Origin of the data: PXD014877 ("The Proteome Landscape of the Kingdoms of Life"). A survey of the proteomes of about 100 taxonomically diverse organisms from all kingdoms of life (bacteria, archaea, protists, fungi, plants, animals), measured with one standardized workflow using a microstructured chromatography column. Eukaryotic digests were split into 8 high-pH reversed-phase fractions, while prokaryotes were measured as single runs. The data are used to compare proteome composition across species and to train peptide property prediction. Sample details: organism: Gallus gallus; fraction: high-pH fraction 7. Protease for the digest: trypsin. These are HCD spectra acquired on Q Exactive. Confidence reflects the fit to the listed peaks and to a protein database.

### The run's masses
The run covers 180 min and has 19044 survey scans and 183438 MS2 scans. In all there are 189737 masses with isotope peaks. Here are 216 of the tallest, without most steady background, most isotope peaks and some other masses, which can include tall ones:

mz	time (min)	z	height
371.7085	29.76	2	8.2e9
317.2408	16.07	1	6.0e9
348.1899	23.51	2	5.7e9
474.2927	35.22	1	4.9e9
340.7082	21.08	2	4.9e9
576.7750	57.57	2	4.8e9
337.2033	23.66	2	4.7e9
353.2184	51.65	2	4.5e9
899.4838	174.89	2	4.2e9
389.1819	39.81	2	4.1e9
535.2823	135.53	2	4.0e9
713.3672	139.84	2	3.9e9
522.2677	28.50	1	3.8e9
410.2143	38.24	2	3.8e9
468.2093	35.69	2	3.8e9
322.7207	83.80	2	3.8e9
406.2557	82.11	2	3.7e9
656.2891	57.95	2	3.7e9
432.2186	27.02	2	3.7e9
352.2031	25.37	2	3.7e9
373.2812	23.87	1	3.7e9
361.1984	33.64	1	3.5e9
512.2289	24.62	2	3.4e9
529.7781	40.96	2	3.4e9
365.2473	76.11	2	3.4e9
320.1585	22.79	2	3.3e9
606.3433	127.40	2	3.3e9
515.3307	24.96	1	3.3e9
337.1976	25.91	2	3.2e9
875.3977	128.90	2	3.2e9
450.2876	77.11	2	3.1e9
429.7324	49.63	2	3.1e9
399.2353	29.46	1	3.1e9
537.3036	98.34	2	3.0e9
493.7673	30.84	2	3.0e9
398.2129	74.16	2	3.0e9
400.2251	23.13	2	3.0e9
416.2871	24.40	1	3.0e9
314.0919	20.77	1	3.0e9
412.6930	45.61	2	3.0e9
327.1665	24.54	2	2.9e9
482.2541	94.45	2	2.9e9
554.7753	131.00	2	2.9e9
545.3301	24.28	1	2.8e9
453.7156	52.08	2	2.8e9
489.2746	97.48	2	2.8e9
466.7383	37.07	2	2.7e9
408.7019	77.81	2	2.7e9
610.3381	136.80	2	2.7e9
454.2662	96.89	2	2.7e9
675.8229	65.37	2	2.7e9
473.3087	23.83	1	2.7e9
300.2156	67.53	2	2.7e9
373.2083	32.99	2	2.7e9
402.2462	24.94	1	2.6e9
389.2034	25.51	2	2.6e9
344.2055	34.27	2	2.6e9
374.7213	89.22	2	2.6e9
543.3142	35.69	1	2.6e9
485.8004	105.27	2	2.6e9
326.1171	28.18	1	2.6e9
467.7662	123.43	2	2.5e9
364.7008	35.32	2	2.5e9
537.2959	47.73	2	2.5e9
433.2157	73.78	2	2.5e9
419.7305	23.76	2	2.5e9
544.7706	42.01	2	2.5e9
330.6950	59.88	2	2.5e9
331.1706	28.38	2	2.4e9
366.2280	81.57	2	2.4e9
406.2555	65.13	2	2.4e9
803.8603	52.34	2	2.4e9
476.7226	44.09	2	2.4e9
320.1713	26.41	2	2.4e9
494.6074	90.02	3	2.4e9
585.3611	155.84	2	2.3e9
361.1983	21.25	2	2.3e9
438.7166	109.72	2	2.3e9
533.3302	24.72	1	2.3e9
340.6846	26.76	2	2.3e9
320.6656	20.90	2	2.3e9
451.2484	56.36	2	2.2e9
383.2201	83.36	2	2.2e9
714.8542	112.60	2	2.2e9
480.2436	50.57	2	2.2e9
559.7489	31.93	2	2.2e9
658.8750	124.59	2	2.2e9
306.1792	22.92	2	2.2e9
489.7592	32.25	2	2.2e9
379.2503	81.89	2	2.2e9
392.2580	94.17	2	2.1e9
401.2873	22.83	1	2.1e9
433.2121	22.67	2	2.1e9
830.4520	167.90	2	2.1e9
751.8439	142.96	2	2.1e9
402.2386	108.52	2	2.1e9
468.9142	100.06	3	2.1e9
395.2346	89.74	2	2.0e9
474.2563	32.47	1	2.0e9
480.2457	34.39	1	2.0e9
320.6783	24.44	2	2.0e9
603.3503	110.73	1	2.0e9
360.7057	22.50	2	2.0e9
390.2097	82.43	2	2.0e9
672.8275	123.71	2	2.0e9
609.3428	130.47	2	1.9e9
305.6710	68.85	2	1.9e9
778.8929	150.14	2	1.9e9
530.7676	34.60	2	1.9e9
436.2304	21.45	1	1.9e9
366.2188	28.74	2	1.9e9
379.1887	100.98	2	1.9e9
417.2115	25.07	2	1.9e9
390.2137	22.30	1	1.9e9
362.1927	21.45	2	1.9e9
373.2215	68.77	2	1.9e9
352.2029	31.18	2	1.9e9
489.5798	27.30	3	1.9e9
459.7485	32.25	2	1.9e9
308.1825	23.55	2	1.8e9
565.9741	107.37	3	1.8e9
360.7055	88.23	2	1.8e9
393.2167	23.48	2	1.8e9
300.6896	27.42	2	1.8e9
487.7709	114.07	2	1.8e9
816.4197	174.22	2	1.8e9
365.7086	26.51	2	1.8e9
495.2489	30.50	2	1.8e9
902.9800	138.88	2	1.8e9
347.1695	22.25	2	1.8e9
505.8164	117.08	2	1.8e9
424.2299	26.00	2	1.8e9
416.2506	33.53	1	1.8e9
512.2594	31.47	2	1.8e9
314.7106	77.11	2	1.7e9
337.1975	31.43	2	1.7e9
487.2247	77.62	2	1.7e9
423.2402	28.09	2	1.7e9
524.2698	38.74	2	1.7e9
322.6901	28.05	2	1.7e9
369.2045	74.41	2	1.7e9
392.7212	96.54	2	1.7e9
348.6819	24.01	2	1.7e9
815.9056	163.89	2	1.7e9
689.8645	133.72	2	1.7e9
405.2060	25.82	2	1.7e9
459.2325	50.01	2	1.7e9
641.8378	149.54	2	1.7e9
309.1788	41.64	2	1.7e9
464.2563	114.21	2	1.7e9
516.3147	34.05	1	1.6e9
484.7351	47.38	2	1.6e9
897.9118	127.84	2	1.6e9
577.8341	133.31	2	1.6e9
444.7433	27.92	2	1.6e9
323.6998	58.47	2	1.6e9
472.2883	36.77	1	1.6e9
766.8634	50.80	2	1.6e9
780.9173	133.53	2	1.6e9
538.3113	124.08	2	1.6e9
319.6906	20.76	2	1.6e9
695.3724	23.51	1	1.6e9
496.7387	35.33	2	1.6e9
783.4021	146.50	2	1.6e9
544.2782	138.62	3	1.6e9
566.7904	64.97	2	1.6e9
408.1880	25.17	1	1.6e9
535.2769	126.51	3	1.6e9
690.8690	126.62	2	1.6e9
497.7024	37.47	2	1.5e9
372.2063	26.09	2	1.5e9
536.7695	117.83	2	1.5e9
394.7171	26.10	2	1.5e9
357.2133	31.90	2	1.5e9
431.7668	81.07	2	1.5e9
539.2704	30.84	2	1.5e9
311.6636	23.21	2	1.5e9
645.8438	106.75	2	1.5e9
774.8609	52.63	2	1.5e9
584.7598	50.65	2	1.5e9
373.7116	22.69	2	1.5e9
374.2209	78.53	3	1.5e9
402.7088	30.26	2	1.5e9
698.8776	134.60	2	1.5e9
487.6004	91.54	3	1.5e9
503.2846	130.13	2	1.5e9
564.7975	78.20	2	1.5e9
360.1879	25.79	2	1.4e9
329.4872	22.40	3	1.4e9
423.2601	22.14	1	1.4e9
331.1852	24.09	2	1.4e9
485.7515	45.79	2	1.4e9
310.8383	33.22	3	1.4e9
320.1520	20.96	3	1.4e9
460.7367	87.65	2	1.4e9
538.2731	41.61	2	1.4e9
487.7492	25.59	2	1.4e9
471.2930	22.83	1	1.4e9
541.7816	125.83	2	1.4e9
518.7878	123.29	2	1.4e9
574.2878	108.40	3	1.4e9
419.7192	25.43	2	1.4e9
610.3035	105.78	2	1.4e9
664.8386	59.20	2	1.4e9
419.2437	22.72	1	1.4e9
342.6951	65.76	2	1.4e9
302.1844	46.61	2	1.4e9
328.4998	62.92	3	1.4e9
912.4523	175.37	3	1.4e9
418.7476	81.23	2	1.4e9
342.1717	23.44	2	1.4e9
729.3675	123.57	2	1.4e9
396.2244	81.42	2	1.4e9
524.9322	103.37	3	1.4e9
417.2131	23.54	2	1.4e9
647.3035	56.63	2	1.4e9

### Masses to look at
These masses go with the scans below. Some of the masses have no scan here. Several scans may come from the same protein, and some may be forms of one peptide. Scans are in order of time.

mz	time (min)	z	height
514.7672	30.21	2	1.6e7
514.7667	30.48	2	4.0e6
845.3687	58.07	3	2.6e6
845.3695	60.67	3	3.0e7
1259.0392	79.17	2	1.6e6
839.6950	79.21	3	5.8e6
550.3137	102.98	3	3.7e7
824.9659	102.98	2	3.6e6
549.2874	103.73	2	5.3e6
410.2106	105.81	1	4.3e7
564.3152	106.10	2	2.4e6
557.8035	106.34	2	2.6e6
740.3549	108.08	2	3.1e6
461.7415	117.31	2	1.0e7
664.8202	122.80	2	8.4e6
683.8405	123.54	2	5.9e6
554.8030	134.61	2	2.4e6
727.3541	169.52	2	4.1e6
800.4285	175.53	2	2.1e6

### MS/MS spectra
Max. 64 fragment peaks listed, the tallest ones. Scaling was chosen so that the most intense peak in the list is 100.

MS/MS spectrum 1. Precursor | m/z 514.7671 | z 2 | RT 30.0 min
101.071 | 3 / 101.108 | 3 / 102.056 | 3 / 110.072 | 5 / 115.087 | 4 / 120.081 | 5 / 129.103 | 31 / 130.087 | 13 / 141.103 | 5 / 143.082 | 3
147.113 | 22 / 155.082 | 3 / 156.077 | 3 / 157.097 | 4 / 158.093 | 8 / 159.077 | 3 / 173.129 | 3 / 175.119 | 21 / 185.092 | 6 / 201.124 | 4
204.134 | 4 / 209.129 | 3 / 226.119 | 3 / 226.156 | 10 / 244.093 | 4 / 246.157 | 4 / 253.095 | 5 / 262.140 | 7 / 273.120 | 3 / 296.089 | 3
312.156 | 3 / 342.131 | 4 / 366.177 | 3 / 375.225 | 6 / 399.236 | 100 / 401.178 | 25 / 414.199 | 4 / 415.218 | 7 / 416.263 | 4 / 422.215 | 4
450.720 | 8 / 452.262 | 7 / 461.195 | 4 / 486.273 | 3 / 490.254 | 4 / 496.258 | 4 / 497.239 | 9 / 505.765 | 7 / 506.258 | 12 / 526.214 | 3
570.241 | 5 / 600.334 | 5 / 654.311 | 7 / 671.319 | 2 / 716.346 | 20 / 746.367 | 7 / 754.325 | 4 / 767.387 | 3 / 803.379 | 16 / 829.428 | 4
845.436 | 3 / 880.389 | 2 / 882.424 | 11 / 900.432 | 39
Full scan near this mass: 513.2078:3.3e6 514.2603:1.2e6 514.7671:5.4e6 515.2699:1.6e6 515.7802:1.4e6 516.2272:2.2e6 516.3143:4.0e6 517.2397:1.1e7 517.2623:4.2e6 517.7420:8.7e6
Top hit: KPSPEDLDK
ID confidence: 0.99
Runners-up: nothing close
Protein: Ubiquitin-associated domain-containing protein 1 (UBAC1, Q5ZJI9)
Ion assignments: 101.108 = a1 | 102.056 = immonium E | 129.103 = y1-H2O | 130.087 = y1-NH3 | 147.113 = y1 | 209.129 = b2-NH3 | 226.156 = b2 | 262.140 = y2 | 342.131 = internal PED | 375.225 = y3 | 450.720 = y8^2 | 490.254 = y4 | 505.765 = p-H2O^2 | 506.258 = p-NH3^2 | 526.214 = internal PSPED | 570.241 = internal PEDLD | 654.311 = b6 | 716.346 = y6 | 803.379 = y7 | 882.424 = b8 | 900.432 = y8

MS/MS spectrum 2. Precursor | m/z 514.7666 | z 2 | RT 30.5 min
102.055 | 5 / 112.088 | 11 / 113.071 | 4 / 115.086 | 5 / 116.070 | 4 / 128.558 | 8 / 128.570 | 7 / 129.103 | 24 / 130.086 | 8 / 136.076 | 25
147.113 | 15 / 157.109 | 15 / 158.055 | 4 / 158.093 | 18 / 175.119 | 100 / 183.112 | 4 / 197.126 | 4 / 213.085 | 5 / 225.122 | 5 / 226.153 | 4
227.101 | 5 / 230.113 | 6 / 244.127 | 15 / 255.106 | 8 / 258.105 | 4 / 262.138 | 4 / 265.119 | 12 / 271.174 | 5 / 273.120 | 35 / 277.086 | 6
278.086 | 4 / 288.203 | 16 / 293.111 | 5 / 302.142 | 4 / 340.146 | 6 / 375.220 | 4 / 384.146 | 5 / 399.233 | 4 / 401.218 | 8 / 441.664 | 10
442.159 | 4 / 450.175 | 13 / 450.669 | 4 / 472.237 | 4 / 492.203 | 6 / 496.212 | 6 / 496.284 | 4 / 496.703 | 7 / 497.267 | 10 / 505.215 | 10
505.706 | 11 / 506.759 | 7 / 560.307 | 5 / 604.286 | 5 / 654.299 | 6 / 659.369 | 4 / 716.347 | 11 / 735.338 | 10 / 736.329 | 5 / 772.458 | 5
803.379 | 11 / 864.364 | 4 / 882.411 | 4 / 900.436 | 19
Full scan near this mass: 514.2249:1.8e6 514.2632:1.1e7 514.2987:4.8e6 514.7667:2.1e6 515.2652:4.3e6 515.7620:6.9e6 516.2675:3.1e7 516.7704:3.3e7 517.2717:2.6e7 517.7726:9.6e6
The same precursor as scan 1. Recurring here: scan 1's b6, b8, y1, y2, y3, y6, y7 and y8.
Top hit: KPSPEDLDK
ID confidence: 0.99
Runners-up: nothing close
Protein: Ubiquitin-associated domain-containing protein 1 (UBAC1, Q5ZJI9)
Ion assignments: 102.055 = immonium E | 129.103 = y1-H2O | 130.086 = y1-NH3 | 147.113 = y1 | 226.153 = b2 | 244.127 = y2-H2O | 262.138 = y2 | 375.220 = y3 | 472.237 = y4-H2O | 654.299 = b6 | 716.347 = y6 | 803.379 = y7 | 882.411 = b8 | 900.436 = y8

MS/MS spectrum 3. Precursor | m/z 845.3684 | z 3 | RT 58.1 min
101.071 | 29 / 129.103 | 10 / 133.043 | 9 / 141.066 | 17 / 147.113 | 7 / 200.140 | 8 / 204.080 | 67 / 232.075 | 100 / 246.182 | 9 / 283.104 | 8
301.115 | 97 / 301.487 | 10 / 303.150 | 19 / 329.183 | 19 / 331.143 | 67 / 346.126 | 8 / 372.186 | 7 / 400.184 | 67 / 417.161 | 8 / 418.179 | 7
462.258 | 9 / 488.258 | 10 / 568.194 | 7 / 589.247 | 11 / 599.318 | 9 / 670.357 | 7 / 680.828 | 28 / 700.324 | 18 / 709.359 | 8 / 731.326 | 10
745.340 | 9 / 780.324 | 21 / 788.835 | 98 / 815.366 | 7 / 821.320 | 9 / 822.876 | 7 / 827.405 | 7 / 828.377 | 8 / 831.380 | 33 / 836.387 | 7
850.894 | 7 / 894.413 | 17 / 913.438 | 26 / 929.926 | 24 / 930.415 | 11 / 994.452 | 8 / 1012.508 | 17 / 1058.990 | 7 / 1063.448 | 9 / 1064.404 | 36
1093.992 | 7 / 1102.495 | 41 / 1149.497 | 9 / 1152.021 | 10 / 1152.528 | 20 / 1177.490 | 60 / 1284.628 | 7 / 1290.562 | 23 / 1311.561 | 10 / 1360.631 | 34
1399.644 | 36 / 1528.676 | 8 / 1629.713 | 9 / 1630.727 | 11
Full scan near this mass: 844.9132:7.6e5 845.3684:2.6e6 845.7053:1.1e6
Top hit: C(cam)AVSEEASATEDGSQVNEAHSEVK
ID confidence: 0.99
Runners-up: nothing close
Protein: DnaJ homolog subfamily C member 21 (DNAJC21, A0A8V0YLC8)
Ion assignments: 101.071 = immonium Q | 129.103 = y1-H2O | 133.043 = a1 | 147.113 = y1 | 204.080 = a2 | 232.075 = b2 | 246.182 = y2 | 303.150 = a3 | 331.143 = b3 | 346.126 = internal SEE | 417.161 = internal SEEA | 418.179 = b4 | 462.258 = y4 | 599.318 = y5 | 670.357 = y6 | 700.324 = y13^2 | 815.366 = y15^2 | 850.894 = y16^2 | 894.413 = y17^2 | 913.438 = y8 | 929.926 = y18^2 | 994.452 = y19^2 | 1012.508 = y9 | 1102.495 = y21^2 | 1152.021 = y22^2 | 1152.528 = y22^2 M+1 | 1284.628 = y12 | 1399.644 = y13 | 1528.676 = y14 | 1629.713 = y15 | 1630.727 = y15 M+1

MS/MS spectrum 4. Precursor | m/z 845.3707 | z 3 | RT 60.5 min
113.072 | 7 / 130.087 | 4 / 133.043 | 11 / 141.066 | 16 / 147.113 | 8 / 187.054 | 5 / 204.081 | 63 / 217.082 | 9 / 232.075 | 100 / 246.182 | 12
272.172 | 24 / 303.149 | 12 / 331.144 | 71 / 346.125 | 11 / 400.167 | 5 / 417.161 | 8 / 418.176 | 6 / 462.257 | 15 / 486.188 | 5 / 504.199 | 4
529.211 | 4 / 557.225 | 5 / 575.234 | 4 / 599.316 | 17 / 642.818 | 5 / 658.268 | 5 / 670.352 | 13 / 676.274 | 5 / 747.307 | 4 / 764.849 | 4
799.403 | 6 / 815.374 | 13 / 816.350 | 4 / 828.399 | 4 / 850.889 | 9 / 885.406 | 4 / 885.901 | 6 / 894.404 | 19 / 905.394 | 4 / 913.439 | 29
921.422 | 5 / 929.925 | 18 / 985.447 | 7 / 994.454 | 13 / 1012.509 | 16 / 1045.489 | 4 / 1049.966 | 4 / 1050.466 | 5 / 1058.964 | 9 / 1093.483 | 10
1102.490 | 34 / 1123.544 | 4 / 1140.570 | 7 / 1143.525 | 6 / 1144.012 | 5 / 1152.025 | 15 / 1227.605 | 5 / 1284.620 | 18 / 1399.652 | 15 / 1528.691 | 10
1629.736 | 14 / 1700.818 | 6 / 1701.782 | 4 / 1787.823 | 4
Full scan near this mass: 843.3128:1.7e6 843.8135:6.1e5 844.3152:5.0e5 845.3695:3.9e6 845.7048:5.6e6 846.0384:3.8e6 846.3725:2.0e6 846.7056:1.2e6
The same precursor as scan 3, but 2 min later. Recurring here: that scan's y15, y15^2, y16^2, y17^2, y18^2, y19^2, y21^2 and y22^2.
Top hit: C(cam)AVSEEASATEDGSQVNEAHSEVK
ID confidence: 0.99
Runners-up: nothing close
Protein: DnaJ homolog subfamily C member 21 (DNAJC21, A0A8V0YLC8)
Ion assignments: 130.087 = y1-NH3 | 133.043 = a1 | 147.113 = y1 | 204.081 = a2 | 217.082 = internal SE | 232.075 = b2 | 246.182 = y2 | 303.149 = a3 | 331.144 = b3 | 346.125 = internal SEE | 400.167 = b4-H2O | 417.161 = internal SEEA | 418.176 = b4 | 462.257 = y4 | 529.211 = b5-H2O | 599.316 = y5 | 642.818 = y12^2 | 670.352 = y6 | 747.307 = b7 | 764.849 = y14^2 | 799.403 = y7 | 815.374 = y15^2 | 850.889 = y16^2 | 885.406 = y17-H2O^2 | 885.901 = y17-NH3^2 | 894.404 = y17^2 | 913.439 = y8 | 921.422 = y18-NH3^2 | 929.925 = y18^2 | 985.447 = y19-H2O^2 | 994.454 = y19^2 | 1012.509 = y9 | 1049.966 = y20-H2O^2 | 1050.466 = y20-NH3^2 | 1058.964 = y20^2 | 1093.483 = y21-H2O^2 | 1102.490 = y21^2 | 1123.544 = y10-NH3 | 1140.570 = y10 | 1152.025 = y22^2 | 1227.605 = y11 | 1284.620 = y12 | 1399.652 = y13 | 1528.691 = y14 | 1629.736 = y15 | 1787.823 = y17

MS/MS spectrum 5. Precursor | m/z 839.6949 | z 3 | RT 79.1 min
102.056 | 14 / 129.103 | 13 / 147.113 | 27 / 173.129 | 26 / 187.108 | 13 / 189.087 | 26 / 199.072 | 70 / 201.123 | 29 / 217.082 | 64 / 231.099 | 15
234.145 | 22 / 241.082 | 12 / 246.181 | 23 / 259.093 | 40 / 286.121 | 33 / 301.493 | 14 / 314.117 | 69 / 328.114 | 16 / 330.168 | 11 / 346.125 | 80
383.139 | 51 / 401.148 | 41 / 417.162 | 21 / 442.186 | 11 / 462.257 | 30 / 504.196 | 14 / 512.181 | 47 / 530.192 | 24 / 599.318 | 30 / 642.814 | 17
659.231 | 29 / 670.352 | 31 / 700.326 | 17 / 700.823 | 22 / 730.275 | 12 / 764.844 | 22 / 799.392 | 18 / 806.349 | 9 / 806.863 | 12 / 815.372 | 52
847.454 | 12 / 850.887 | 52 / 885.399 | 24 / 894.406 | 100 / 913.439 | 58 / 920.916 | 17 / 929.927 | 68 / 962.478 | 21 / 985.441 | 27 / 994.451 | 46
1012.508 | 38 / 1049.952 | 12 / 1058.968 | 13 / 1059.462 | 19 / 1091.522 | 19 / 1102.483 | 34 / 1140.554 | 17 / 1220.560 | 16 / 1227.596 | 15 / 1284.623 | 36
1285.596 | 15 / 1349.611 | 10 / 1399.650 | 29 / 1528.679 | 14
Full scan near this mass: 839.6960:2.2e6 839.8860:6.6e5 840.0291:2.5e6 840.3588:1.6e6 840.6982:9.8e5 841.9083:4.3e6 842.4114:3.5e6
Against scan 3, this peptide measures about 17.02 Da lighter. The peaks in common include scan 3's y13^2, y14, y15^2, y16^2, y17^2, y18^2, y19^2 and y21^2. Moved by the same mass: that scan's b3 to 314.117, b4 to 401.148.
Top hit: C(pyrocam)AVSEEASATEDGSQVNEAHSEVK
ID confidence: 0.70
Runners-up: something else [0.30]
Protein: DnaJ homolog subfamily C member 21 (DNAJC21, A0A8V0YLC8), if the peptide is right
Ion assignments: 102.056 = immonium E | 129.103 = y1-H2O | 147.113 = y1 | 187.108 = internal VS | 189.087 = internal SE-CO | 199.072 = internal SE-H2O | 217.082 = internal SE | 231.099 = internal TE | 241.082 = internal EE-H2O | 246.181 = y2 | 259.093 = internal EE | 286.121 = a3 | 314.117 = b3 | 328.114 = internal SEE-H2O | 346.125 = internal SEE | 383.139 = b4-H2O | 401.148 = b4 | 417.162 = internal SEEA | 462.257 = y4 | 512.181 = b5-H2O | 530.192 = b5 | 599.318 = y5 | 642.814 = y12^2 | 659.231 = b6 | 670.352 = y6 | 700.326 = y13^2 | 700.823 = y13^2 M+1 | 730.275 = b7 | 764.844 = y14^2 | 799.392 = y7 | 806.863 = y15-NH3^2 | 815.372 = y15^2 | 850.887 = y16^2 | 885.399 = y17-H2O^2 | 894.406 = y17^2 | 913.439 = y8 | 920.916 = y18-H2O^2 | 929.927 = y18^2 | 985.441 = y19-H2O^2 | 994.451 = y19^2 | 1012.508 = y9 | 1049.952 = y20-H2O^2 | 1058.968 = y20^2 | 1059.462 = y20^2 M+1 | 1102.483 = y21^2 | 1140.554 = y10 | 1227.596 = y11 | 1284.623 = y12 | 1399.650 = y13 | 1528.679 = y14

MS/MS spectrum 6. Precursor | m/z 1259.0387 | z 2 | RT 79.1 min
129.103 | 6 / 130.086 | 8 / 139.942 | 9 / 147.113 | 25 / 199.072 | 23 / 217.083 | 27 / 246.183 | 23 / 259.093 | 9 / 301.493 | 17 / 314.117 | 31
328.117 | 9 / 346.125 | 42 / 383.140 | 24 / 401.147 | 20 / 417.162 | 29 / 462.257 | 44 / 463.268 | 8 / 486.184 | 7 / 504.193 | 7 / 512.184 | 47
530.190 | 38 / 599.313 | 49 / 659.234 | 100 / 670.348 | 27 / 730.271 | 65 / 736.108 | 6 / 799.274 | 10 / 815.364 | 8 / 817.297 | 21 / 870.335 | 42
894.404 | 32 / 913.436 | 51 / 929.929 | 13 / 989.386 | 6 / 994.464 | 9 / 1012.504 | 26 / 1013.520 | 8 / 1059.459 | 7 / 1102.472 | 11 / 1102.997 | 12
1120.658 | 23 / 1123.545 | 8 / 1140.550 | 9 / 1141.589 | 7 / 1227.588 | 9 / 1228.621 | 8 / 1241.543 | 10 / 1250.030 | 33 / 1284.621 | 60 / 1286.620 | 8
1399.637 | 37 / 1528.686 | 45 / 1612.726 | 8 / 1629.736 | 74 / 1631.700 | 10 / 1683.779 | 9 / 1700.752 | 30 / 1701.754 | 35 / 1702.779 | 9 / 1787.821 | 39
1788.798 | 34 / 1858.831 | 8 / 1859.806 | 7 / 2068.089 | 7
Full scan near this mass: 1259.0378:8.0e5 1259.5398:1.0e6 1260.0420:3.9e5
Against scan 3, the neutral mass is about 17.02 Da lighter. Shared peaks include that scan's y13, y14, y15, y15^2, y17^2, y18^2, y19^2 and y21^2. Moved by the same mass: scan 3's b3 to 314.117.
Top hit: C(pyrocam)AVSEEASATEDGSQVNEAHSEVK
ID confidence: 0.70
Runners-up: something else [0.30]
Protein: DnaJ homolog subfamily C member 21 (DNAJC21, A0A8V0YLC8), if the peptide is right
Ion assignments: 129.103 = y1-H2O | 130.086 = y1-NH3 | 147.113 = y1 | 199.072 = internal SE-H2O | 217.083 = internal SE | 246.183 = y2 | 259.093 = internal EE | 314.117 = b3 | 346.125 = internal SEE | 383.140 = b4-H2O | 401.147 = b4 | 417.162 = internal SEEA | 462.257 = y4 | 512.184 = b5-H2O | 530.190 = b5 | 599.313 = y5 | 659.234 = b6 | 670.348 = y6 | 730.271 = b7 | 815.364 = y15^2 | 817.297 = b8 | 870.335 = b9-H2O | 894.404 = y17^2 | 913.436 = y8 | 929.929 = y18^2 | 989.386 = b10 | 994.464 = y19^2 | 1012.504 = y9 | 1102.472 = y21^2 | 1123.545 = y10-NH3 | 1140.550 = y10 | 1227.588 = y11 | 1250.030 = p-H2O^2 | 1284.621 = y12 | 1399.637 = y13 | 1528.686 = y14 | 1612.726 = y15-NH3 | 1629.736 = y15 | 1683.779 = y16-NH3 | 1700.752 = y16 | 1701.754 = y16 M+1 | 1787.821 = y17 | 1858.831 = y18

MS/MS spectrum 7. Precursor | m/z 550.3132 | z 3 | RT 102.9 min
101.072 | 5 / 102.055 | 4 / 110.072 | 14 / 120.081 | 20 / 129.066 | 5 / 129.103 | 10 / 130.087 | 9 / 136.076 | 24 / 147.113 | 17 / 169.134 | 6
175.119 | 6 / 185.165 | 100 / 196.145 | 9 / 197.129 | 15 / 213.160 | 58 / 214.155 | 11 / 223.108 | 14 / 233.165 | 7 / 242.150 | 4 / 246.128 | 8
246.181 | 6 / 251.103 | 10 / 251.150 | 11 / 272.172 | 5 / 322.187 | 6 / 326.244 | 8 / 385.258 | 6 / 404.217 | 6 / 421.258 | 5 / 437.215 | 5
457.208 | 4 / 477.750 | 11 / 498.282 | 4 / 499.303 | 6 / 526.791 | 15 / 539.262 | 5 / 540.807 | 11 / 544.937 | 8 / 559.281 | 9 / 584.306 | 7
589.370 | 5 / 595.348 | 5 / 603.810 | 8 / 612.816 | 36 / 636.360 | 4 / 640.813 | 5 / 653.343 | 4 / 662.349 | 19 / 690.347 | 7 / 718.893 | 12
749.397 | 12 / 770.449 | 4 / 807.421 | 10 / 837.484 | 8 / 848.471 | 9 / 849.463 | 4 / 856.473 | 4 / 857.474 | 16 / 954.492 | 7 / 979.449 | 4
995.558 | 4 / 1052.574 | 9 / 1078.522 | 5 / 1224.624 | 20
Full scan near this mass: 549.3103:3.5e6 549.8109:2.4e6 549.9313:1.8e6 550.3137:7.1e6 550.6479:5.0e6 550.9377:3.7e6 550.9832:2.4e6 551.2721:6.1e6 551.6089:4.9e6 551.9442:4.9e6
Top hit: LVLVGDGGTGK(cam)TTFVK
ID confidence: 0.55
Runners-up: LVIVGDGGTGK(cam)TTFVK [0.20]; something else [0.25]
Protein: GTP-binding nuclear protein Ran (RAN, P42558) (or a close relative), if the peptide is right
Ion assignments for the leading candidate: 120.081 = immonium F | 129.103 = y1-H2O | 130.087 = y1-NH3 | 147.113 = y1 | 185.165 = a2 | 197.129 = y3^2 | 213.160 = b2 | 246.181 = y2 | 326.244 = b3 | 498.282 = y9^2 | 526.791 = y10^2 | 584.306 = y11^2 | 595.348 = y5 | 603.810 = y12-H2O^2 | 612.816 = y12^2 | 653.343 = y13-H2O^2 | 662.349 = y13^2 | 718.893 = y14^2 | 837.484 = y7 | 995.558 = y9 | 1052.574 = y10 | 1224.624 = y12

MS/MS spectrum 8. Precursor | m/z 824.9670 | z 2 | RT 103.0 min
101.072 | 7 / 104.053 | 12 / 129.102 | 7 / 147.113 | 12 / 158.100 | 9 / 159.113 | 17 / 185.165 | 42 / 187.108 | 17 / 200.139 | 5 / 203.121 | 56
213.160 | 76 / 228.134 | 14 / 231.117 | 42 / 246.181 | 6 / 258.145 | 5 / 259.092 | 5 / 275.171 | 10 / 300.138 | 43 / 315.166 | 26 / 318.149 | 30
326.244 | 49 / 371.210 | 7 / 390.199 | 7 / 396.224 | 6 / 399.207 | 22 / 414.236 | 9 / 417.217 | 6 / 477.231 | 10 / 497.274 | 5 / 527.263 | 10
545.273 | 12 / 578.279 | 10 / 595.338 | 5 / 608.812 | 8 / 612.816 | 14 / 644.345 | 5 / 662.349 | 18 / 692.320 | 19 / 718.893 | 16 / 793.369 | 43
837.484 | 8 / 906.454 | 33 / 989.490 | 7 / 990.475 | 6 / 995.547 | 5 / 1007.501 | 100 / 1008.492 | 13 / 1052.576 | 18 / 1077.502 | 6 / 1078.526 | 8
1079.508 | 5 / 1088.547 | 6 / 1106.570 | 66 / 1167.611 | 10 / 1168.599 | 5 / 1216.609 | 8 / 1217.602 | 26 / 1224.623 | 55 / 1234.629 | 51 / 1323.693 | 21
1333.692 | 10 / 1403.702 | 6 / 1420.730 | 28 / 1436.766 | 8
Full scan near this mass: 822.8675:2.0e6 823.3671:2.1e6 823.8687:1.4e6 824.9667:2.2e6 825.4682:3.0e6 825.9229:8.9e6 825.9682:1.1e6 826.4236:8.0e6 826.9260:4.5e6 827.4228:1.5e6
Top hit: LVLVGDGGTGK(cam)TTFVK
ID confidence: 0.55
Runners-up: LVIVGDGGTGK(cam)TTFVK [0.20]; something else [0.25]
Protein: GTP-binding nuclear protein Ran (RAN, P42558) (or a close relative), if the peptide is right
Ion assignments for the leading candidate: 129.102 = y1-H2O | 147.113 = y1 | 185.165 = a2 | 213.160 = b2 | 246.181 = y2 | 326.244 = b3 | 612.816 = y12^2 | 662.349 = y13^2 | 718.893 = y14^2 | 837.484 = y7 | 995.547 = y9 | 1052.576 = y10 | 1167.611 = y11 | 1224.623 = y12 | 1323.693 = y13 | 1436.766 = y14

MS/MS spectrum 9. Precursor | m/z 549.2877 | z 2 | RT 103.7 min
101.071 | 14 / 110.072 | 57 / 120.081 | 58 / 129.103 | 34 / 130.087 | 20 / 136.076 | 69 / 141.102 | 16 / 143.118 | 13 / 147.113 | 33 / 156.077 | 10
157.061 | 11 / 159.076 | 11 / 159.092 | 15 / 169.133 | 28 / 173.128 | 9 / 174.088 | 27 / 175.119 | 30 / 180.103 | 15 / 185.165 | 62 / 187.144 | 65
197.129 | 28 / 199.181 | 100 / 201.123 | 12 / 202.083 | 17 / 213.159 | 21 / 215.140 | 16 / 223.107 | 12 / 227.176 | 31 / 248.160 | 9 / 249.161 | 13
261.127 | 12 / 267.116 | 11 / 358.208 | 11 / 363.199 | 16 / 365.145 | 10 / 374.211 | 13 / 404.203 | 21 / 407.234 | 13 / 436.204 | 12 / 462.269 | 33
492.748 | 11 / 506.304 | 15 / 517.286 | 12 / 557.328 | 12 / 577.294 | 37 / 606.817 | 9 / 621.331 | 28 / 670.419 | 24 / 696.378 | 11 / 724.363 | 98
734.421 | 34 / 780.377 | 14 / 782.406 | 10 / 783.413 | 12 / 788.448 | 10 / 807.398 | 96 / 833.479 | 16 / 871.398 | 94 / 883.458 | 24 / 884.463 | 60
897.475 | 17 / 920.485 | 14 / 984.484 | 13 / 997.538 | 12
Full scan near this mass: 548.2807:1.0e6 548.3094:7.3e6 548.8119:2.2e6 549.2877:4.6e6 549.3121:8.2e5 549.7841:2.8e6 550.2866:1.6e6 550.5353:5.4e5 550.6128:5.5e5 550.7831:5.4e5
Top hit: IIM(ox)FDVTSR
ID confidence: 0.99
Runners-up: nothing close
Protein: GTP-binding nuclear protein Ran (RAN, P42558) (or a close relative)
Ion assignments: 120.081 = immonium F | 175.119 = y1 | 199.181 = a2 | 227.176 = b2 | 363.199 = y3 | 374.211 = b3 | 404.203 = y7-CH4SO^2 | 436.204 = y7^2 | 462.269 = y4 | 492.748 = y8^2 | 517.286 = p-CH4SO^2 | 577.294 = y5 | 724.363 = y6 | 807.398 = y7-CH4SO | 871.398 = y7 | 920.485 = y8-CH4SO | 984.484 = y8

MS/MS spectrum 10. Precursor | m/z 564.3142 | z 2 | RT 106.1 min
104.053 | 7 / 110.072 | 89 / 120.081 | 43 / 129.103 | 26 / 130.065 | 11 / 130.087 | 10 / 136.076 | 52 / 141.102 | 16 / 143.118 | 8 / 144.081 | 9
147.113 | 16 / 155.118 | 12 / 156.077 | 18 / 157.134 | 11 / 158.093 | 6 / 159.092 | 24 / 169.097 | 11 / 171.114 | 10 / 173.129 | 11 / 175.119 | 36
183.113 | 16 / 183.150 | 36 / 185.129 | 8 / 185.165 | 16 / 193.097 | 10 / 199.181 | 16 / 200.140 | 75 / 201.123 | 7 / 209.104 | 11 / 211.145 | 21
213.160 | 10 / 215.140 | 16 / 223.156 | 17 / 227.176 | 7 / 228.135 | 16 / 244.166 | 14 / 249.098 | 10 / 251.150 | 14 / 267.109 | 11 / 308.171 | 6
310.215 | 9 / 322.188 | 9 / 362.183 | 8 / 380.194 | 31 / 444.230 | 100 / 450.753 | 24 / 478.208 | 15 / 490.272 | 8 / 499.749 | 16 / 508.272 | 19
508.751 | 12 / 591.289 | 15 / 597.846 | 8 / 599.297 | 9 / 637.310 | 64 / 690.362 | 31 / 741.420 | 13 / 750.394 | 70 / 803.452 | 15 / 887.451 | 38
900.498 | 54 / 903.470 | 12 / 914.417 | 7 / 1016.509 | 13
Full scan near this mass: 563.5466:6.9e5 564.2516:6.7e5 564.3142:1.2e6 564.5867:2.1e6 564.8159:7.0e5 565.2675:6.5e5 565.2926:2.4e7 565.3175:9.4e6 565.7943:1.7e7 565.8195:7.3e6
Top hit: NIPIVLC(cam)GNK
ID confidence: 0.50
Runners-up: NIPIVIC(cam)GNK [0.50]
Protein: GTP-binding nuclear protein Ran (RAN, P42558) (or a close relative)
Ion assignments for the leading candidate: 129.103 = y1-H2O | 130.087 = y1-NH3 | 147.113 = y1 | 200.140 = a2 | 228.135 = b2 | 450.753 = y8^2 | 478.208 = y4 | 591.289 = y5 | 690.362 = y6 | 803.452 = y7 | 900.498 = y8

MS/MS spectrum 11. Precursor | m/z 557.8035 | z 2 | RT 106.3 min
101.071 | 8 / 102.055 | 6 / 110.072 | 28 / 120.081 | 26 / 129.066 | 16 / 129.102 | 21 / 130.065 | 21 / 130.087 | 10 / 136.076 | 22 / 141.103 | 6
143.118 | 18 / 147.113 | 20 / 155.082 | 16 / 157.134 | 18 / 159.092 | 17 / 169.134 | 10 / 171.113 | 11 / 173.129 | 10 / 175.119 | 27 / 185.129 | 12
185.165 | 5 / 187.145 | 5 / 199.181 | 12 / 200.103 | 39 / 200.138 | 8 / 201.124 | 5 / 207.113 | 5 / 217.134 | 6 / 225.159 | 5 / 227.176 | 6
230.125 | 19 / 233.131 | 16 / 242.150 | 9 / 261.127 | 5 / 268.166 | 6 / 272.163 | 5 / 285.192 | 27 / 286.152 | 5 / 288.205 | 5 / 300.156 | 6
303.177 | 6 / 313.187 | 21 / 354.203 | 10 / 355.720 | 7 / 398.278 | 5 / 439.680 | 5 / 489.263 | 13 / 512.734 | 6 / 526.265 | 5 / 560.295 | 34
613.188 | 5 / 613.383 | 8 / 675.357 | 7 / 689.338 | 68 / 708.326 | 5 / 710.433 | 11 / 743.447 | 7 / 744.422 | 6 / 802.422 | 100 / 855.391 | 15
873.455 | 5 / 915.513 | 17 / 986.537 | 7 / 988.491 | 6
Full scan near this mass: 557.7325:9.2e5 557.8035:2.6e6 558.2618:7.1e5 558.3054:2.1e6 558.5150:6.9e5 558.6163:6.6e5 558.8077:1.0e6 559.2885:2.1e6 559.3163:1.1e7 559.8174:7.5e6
Top hit: AGAILEAWQR
ID confidence: 0.99
Runners-up: nothing close
Protein: Patched 2 (PTCH2, A0A8V1A4E2)
Ion assignments: 101.071 = a2 | 102.055 = immonium E | 129.066 = b2 | 157.134 = internal AI-CO | 159.092 = immonium W | 175.119 = y1 | 185.129 = internal AI | 199.181 = internal IL-CO | 200.103 = b3 | 227.176 = internal IL | 242.150 = internal GAI | 285.192 = a4 | 286.152 = y2-NH3 | 303.177 = y2 | 313.187 = b4 | 560.295 = y4 | 689.338 = y5 | 802.422 = y6 | 915.513 = y7 | 986.537 = y8

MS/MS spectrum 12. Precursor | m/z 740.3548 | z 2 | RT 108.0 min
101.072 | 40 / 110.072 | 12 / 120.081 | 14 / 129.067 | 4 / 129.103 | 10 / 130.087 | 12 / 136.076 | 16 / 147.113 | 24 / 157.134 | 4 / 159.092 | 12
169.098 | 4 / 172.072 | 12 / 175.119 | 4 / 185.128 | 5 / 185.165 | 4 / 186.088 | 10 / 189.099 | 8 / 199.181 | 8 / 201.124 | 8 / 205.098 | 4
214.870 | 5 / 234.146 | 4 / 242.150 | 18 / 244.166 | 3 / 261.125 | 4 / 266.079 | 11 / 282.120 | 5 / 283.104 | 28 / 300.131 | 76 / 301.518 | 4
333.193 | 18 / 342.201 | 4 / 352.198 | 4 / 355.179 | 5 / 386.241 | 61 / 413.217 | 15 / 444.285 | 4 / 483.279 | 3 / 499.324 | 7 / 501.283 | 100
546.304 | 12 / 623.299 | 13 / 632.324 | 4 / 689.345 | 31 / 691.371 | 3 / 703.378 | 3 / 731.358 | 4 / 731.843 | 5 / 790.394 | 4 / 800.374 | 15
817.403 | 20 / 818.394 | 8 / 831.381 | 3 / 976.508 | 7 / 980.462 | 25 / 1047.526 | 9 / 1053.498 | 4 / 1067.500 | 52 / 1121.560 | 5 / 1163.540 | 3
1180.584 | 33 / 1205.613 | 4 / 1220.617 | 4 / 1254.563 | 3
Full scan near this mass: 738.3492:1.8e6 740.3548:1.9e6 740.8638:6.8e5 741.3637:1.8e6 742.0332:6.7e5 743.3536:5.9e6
Top hit: NGQLSYQGMPAWK
ID confidence: 0.99
Runners-up: nothing close
Protein: Protein angel homolog 1 (ANGEL1, Q5ZJC6)
Ion assignments: 101.072 = immonium Q | 129.103 = y1-H2O | 130.087 = y1-NH3 | 136.076 = immonium Y | 147.113 = y1 | 159.092 = immonium W | 169.098 = internal PA | 172.072 = b2 | 186.088 = internal GQ | 201.124 = internal LS | 242.150 = internal QL | 282.120 = b3-H2O | 283.104 = b3-NH3 | 300.131 = b3 | 333.193 = y2 | 355.179 = internal PAW | 413.217 = b4 | 501.283 = y4 | 632.324 = y5 | 689.345 = y6 | 731.358 = p-H2O^2 | 731.843 = p-NH3^2 | 800.374 = y7-NH3 | 817.403 = y7 | 980.462 = y8 | 1067.500 = y9 | 1180.584 = y10

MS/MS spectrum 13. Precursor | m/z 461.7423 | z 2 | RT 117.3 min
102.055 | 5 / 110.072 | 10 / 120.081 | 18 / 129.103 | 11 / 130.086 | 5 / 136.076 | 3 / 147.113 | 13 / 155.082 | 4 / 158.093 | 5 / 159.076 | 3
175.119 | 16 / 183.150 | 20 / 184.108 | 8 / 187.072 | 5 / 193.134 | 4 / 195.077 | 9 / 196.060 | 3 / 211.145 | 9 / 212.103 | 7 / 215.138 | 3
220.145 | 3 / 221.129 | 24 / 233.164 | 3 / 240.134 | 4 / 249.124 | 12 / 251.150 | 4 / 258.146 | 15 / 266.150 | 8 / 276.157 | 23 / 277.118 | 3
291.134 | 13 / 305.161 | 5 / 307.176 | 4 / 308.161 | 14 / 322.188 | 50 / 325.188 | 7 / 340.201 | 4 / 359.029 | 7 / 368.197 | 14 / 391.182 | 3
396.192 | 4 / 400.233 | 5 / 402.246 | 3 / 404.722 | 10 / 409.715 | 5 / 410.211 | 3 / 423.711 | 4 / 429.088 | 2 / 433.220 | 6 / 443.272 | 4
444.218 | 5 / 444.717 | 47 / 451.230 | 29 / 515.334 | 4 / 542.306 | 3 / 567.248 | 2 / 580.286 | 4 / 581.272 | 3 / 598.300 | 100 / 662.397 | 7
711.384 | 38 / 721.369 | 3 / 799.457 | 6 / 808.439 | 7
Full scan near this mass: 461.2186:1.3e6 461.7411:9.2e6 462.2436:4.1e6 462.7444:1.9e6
Top hit: NPLFEFR
ID confidence: 0.99
Runners-up: nothing close
Protein: Protein angel homolog 1 (ANGEL1, Q5ZJC6)
Ion assignments: 102.055 = immonium E | 120.081 = immonium F | 158.093 = y1-NH3 | 175.119 = y1 | 183.150 = internal PL-CO | 184.108 = a2 | 195.077 = b2-NH3 | 211.145 = internal PL | 212.103 = b2 | 249.124 = internal FE-CO | 277.118 = internal FE | 305.161 = y2-NH3 | 307.176 = b3-H2O | 308.161 = b3-NH3 | 322.188 = y2 | 325.188 = b3 | 404.722 = y6^2 | 433.220 = y3-H2O | 451.230 = y3 | 580.286 = y4-H2O | 581.272 = y4-NH3 | 598.300 = y4 | 711.384 = y5 | 808.439 = y6

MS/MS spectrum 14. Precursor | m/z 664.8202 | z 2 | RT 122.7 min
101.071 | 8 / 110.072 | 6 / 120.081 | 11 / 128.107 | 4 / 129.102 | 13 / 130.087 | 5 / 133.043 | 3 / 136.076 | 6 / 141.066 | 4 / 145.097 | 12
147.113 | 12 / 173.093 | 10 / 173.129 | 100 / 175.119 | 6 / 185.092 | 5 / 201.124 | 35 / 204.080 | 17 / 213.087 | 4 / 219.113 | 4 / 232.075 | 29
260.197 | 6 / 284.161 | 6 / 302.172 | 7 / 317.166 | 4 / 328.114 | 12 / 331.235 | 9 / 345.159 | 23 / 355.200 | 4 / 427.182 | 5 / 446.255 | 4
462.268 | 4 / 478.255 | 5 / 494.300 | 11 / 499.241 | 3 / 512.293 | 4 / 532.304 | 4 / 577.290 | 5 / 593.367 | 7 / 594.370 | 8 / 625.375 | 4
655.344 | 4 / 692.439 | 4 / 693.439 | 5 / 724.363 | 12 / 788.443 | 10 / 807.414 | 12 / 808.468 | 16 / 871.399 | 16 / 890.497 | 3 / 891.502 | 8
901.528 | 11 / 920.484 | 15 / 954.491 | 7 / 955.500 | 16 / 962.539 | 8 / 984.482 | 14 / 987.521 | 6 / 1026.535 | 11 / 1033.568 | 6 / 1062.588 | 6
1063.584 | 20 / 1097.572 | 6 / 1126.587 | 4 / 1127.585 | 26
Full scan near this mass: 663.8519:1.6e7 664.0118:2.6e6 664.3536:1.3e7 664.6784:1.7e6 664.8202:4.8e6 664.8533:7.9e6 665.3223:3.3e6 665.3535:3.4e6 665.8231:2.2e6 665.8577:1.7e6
Relative to scan 9, this peptide measures about 231.07 Da heavier. The peaks in common include scan 9's y1, y4, y5, y6, y7 and y8.
Top hit: C(cam)AIIM(ox)FDVTSR
ID confidence: 0.99
Runners-up: nothing close
Protein: GTP-binding nuclear protein Ran (RAN, P42558) (or a close relative)
Ion assignments: 120.081 = immonium F | 133.043 = a1 | 175.119 = y1 | 204.080 = a2 | 232.075 = b2 | 317.166 = a3 | 345.159 = b3 | 462.268 = y4 | 577.290 = y5 | 724.363 = y6 | 871.399 = y7 | 920.484 = y8-CH4SO | 984.482 = y8 | 1033.568 = y9-CH4SO | 1097.572 = y9

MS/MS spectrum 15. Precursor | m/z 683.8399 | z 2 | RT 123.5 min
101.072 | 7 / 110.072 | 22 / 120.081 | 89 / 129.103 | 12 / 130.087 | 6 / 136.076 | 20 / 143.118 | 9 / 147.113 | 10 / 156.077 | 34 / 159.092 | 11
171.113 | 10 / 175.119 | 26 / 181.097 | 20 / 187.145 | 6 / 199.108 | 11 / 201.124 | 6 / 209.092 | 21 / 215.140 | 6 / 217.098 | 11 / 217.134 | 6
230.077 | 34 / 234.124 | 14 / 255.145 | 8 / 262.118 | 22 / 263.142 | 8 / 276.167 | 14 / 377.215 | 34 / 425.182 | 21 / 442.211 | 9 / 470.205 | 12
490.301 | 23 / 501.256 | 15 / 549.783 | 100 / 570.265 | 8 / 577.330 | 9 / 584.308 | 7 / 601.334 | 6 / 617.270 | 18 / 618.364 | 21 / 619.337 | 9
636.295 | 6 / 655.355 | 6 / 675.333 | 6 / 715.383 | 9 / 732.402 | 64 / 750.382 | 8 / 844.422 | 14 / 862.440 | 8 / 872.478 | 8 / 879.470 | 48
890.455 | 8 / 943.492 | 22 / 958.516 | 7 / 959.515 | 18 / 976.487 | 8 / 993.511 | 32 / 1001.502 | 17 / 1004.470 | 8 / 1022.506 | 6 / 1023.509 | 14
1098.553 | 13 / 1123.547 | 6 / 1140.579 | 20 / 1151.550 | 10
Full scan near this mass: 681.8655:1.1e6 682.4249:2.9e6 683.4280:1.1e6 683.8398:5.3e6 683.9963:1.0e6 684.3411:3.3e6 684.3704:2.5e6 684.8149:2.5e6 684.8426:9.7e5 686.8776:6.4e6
Top hit: EPFNFNQLTTR
ID confidence: 0.99
Runners-up: nothing close
Protein: Patched 2 (PTCH2, A0A8V1A4E2)
Ion assignments: 101.072 = immonium Q | 120.081 = immonium F | 175.119 = y1 | 187.145 = internal LT-CO | 199.108 = a2 | 209.092 = b2-H2O | 215.140 = internal LT | 234.124 = internal FN-CO | 262.118 = internal FN | 276.167 = y2 | 377.215 = y3 | 470.205 = b4-H2O | 490.301 = y4 | 601.334 = y5-NH3 | 617.270 = b5-H2O | 618.364 = y5 | 675.333 = p-NH3^2 | 732.402 = y6 | 862.440 = y7-NH3 | 879.470 = y7 | 976.487 = y8-NH3 | 993.511 = y8 | 1123.547 = y9-NH3 | 1140.579 = y9

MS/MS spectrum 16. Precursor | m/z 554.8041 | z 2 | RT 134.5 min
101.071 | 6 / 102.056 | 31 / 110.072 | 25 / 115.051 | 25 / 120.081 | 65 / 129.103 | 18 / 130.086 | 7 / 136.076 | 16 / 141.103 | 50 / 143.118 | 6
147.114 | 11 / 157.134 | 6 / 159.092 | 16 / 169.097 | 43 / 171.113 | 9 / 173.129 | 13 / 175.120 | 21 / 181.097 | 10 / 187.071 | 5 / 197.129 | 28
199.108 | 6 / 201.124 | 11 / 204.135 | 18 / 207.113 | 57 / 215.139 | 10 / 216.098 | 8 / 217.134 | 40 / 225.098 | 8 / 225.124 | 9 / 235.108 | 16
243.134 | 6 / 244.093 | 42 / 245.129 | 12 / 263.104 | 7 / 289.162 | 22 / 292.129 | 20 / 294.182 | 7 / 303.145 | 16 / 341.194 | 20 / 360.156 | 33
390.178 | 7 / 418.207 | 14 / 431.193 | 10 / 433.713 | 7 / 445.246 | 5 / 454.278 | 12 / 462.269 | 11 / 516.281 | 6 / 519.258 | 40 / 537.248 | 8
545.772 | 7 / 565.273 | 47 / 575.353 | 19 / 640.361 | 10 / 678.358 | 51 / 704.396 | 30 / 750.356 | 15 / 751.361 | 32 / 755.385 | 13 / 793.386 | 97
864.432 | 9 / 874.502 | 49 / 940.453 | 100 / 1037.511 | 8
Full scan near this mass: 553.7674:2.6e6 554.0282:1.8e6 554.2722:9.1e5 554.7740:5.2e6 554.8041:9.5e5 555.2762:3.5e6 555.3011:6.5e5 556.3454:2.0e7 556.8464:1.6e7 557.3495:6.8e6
Top hit: SFGLEISSLR
ID confidence: 0.99
Runners-up: nothing close
Protein: Protein angel homolog 1 (ANGEL1, Q5ZJC6)
Ion assignments: 102.056 = immonium E | 120.081 = immonium F | 175.120 = y1 | 207.113 = a2 | 235.108 = b2 | 292.129 = b3 | 445.246 = y4-NH3 | 462.269 = y4 | 575.353 = y5 | 704.396 = y6 | 874.502 = y8

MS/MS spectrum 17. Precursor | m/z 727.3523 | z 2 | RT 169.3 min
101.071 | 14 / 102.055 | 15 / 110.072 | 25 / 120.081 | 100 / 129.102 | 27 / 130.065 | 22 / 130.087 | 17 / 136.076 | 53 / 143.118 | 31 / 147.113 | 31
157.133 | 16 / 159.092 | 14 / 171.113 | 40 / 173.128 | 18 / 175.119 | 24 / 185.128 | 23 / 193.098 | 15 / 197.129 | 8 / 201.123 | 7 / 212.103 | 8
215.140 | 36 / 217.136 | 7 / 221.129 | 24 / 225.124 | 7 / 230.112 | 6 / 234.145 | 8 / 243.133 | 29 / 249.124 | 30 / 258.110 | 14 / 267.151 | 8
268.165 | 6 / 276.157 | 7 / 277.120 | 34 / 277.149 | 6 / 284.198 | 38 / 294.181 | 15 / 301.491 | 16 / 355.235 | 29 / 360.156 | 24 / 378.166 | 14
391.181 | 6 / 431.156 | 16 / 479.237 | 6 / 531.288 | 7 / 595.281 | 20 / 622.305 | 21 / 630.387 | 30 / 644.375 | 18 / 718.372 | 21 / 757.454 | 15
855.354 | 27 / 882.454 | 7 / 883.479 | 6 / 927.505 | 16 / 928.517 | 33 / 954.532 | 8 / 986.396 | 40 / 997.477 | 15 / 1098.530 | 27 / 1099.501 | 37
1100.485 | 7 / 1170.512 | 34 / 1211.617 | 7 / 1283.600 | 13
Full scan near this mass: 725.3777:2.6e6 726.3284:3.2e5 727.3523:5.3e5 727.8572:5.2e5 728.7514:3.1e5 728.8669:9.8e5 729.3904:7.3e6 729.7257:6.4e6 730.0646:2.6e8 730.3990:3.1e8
Top hit: AVIALMEMGFDEK
ID confidence: 0.90
Runners-up: nothing close
Protein: Ubiquitin-associated domain-containing protein 1 (UBAC1, Q5ZJI9)
Ion assignments: 102.055 = immonium E | 120.081 = immonium F | 129.102 = y1-H2O | 130.087 = y1-NH3 | 143.118 = a2 | 147.113 = y1 | 171.113 = b2 | 276.157 = y2 | 284.198 = b3 | 355.235 = b4 | 391.181 = y3 | 595.281 = y5 | 855.354 = y7 | 986.396 = y8 | 1170.512 = y10 | 1283.600 = y11

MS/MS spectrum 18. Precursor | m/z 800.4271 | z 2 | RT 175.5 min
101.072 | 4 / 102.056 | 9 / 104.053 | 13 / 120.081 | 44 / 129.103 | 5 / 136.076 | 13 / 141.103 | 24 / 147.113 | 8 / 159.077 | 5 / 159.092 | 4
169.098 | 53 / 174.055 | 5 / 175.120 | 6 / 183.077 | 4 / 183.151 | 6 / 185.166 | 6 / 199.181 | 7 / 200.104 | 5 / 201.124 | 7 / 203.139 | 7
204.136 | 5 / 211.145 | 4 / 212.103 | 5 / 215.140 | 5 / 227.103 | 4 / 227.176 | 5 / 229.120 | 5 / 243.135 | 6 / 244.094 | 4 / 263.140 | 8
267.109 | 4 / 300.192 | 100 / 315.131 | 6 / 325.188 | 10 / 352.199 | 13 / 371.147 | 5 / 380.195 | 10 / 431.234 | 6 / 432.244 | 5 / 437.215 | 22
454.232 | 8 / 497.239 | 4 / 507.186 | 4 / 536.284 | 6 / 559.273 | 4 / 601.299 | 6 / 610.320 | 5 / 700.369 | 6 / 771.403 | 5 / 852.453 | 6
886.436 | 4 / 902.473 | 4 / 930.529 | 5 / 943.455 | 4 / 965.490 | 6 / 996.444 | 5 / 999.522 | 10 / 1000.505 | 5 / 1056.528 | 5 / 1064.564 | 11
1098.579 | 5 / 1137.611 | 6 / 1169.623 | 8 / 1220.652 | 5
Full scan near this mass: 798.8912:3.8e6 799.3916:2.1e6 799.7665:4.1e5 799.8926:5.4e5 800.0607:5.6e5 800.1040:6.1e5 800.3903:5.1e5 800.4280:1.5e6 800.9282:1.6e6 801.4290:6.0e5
Top hit: LIGDPNLEFVAMPAL
ID confidence: 0.75
Runners-up: LLGDPNLEFVAMPAL [0.25]
Protein: GTP-binding nuclear protein Ran (RAN, P42558) (or a close relative)
Ion assignments for the leading candidate: 102.056 = immonium E | 104.053 = immonium M | 120.081 = immonium F | 199.181 = a2 | 203.139 = y2 | 227.176 = b2 | 300.192 = y3 | 325.188 = internal PNL | 431.234 = y4 | 454.232 = internal PNLE | 601.299 = internal PNLEF | 610.320 = b6 | 700.369 = internal PNLEFV | 852.453 = b8 | 999.522 = b9 | 1098.579 = b10 | 1169.623 = b11

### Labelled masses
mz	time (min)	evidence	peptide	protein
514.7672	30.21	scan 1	KPSPEDLDK	UBAC1
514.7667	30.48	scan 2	KPSPEDLDK	UBAC1
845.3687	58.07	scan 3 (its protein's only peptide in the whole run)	C(cam)AVSEEASATEDGSQVNEAHSEVK	DNAJC21 (rests on one peptide)
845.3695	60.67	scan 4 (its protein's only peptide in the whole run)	C(cam)AVSEEASATEDGSQVNEAHSEVK	DNAJC21 (rests on one peptide)
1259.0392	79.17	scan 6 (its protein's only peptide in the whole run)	C(pyrocam)AVSEEASATEDGSQVNEAHSEVK (uncertain)	DNAJC21, if the peptide is right (rests on one peptide)
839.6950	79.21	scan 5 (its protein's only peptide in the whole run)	C(pyrocam)AVSEEASATEDGSQVNEAHSEVK (uncertain)	DNAJC21, if the peptide is right (rests on one peptide)
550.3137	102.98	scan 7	LVLVGDGGTGK(cam)TTFVK (uncertain)	RAN (or a close relative), if the peptide is right
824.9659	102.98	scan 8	LVLVGDGGTGK(cam)TTFVK (uncertain)	RAN (or a close relative), if the peptide is right
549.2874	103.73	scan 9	IIM(ox)FDVTSR	RAN (or a close relative)
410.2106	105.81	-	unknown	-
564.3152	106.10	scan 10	NIPIVLC(cam)GNK (I or L uncertain)	RAN (or a close relative)
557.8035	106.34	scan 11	AGAILEAWQR	PTCH2
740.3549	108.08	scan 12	NGQLSYQGMPAWK	ANGEL1
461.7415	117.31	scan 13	NPLFEFR	ANGEL1
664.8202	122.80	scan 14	C(cam)AIIM(ox)FDVTSR	RAN (or a close relative)
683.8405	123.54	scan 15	EPFNFNQLTTR	PTCH2
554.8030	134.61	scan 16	SFGLEISSLR	ANGEL1
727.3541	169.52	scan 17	AVIALMEMGFDEK	UBAC1
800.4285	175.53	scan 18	LIGDPNLEFVAMPAL (I or L uncertain)	RAN (or a close relative)

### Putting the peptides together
- Scans 1, 2 and 17: 2 peptides of Ubiquitin-associated domain-containing protein 1 (UBAC1, Q5ZJI9). These scans cover residues 296-308 and 333-341 of its 408 residues.
- Scans 9, 10, 14 and 18: 4 peptides of GTP-binding nuclear protein Ran (RAN, P42558). These scans cover residues 85-95, 114-123 and 168-182 of its 216 residues. Each could also come from a close relative. Scans 7 and 8 may belong here too.
- Scans 11 and 15: 2 peptides of Patched 2 (PTCH2, A0A8V1A4E2). These scans cover residues 344-353 and 847-857 of its 1350 residues.
- Scans 12, 13 and 16: 3 peptides of Protein angel homolog 1 (ANGEL1, Q5ZJC6). These scans cover residues 245-251, 453-465 and 651-660 of its 662 residues.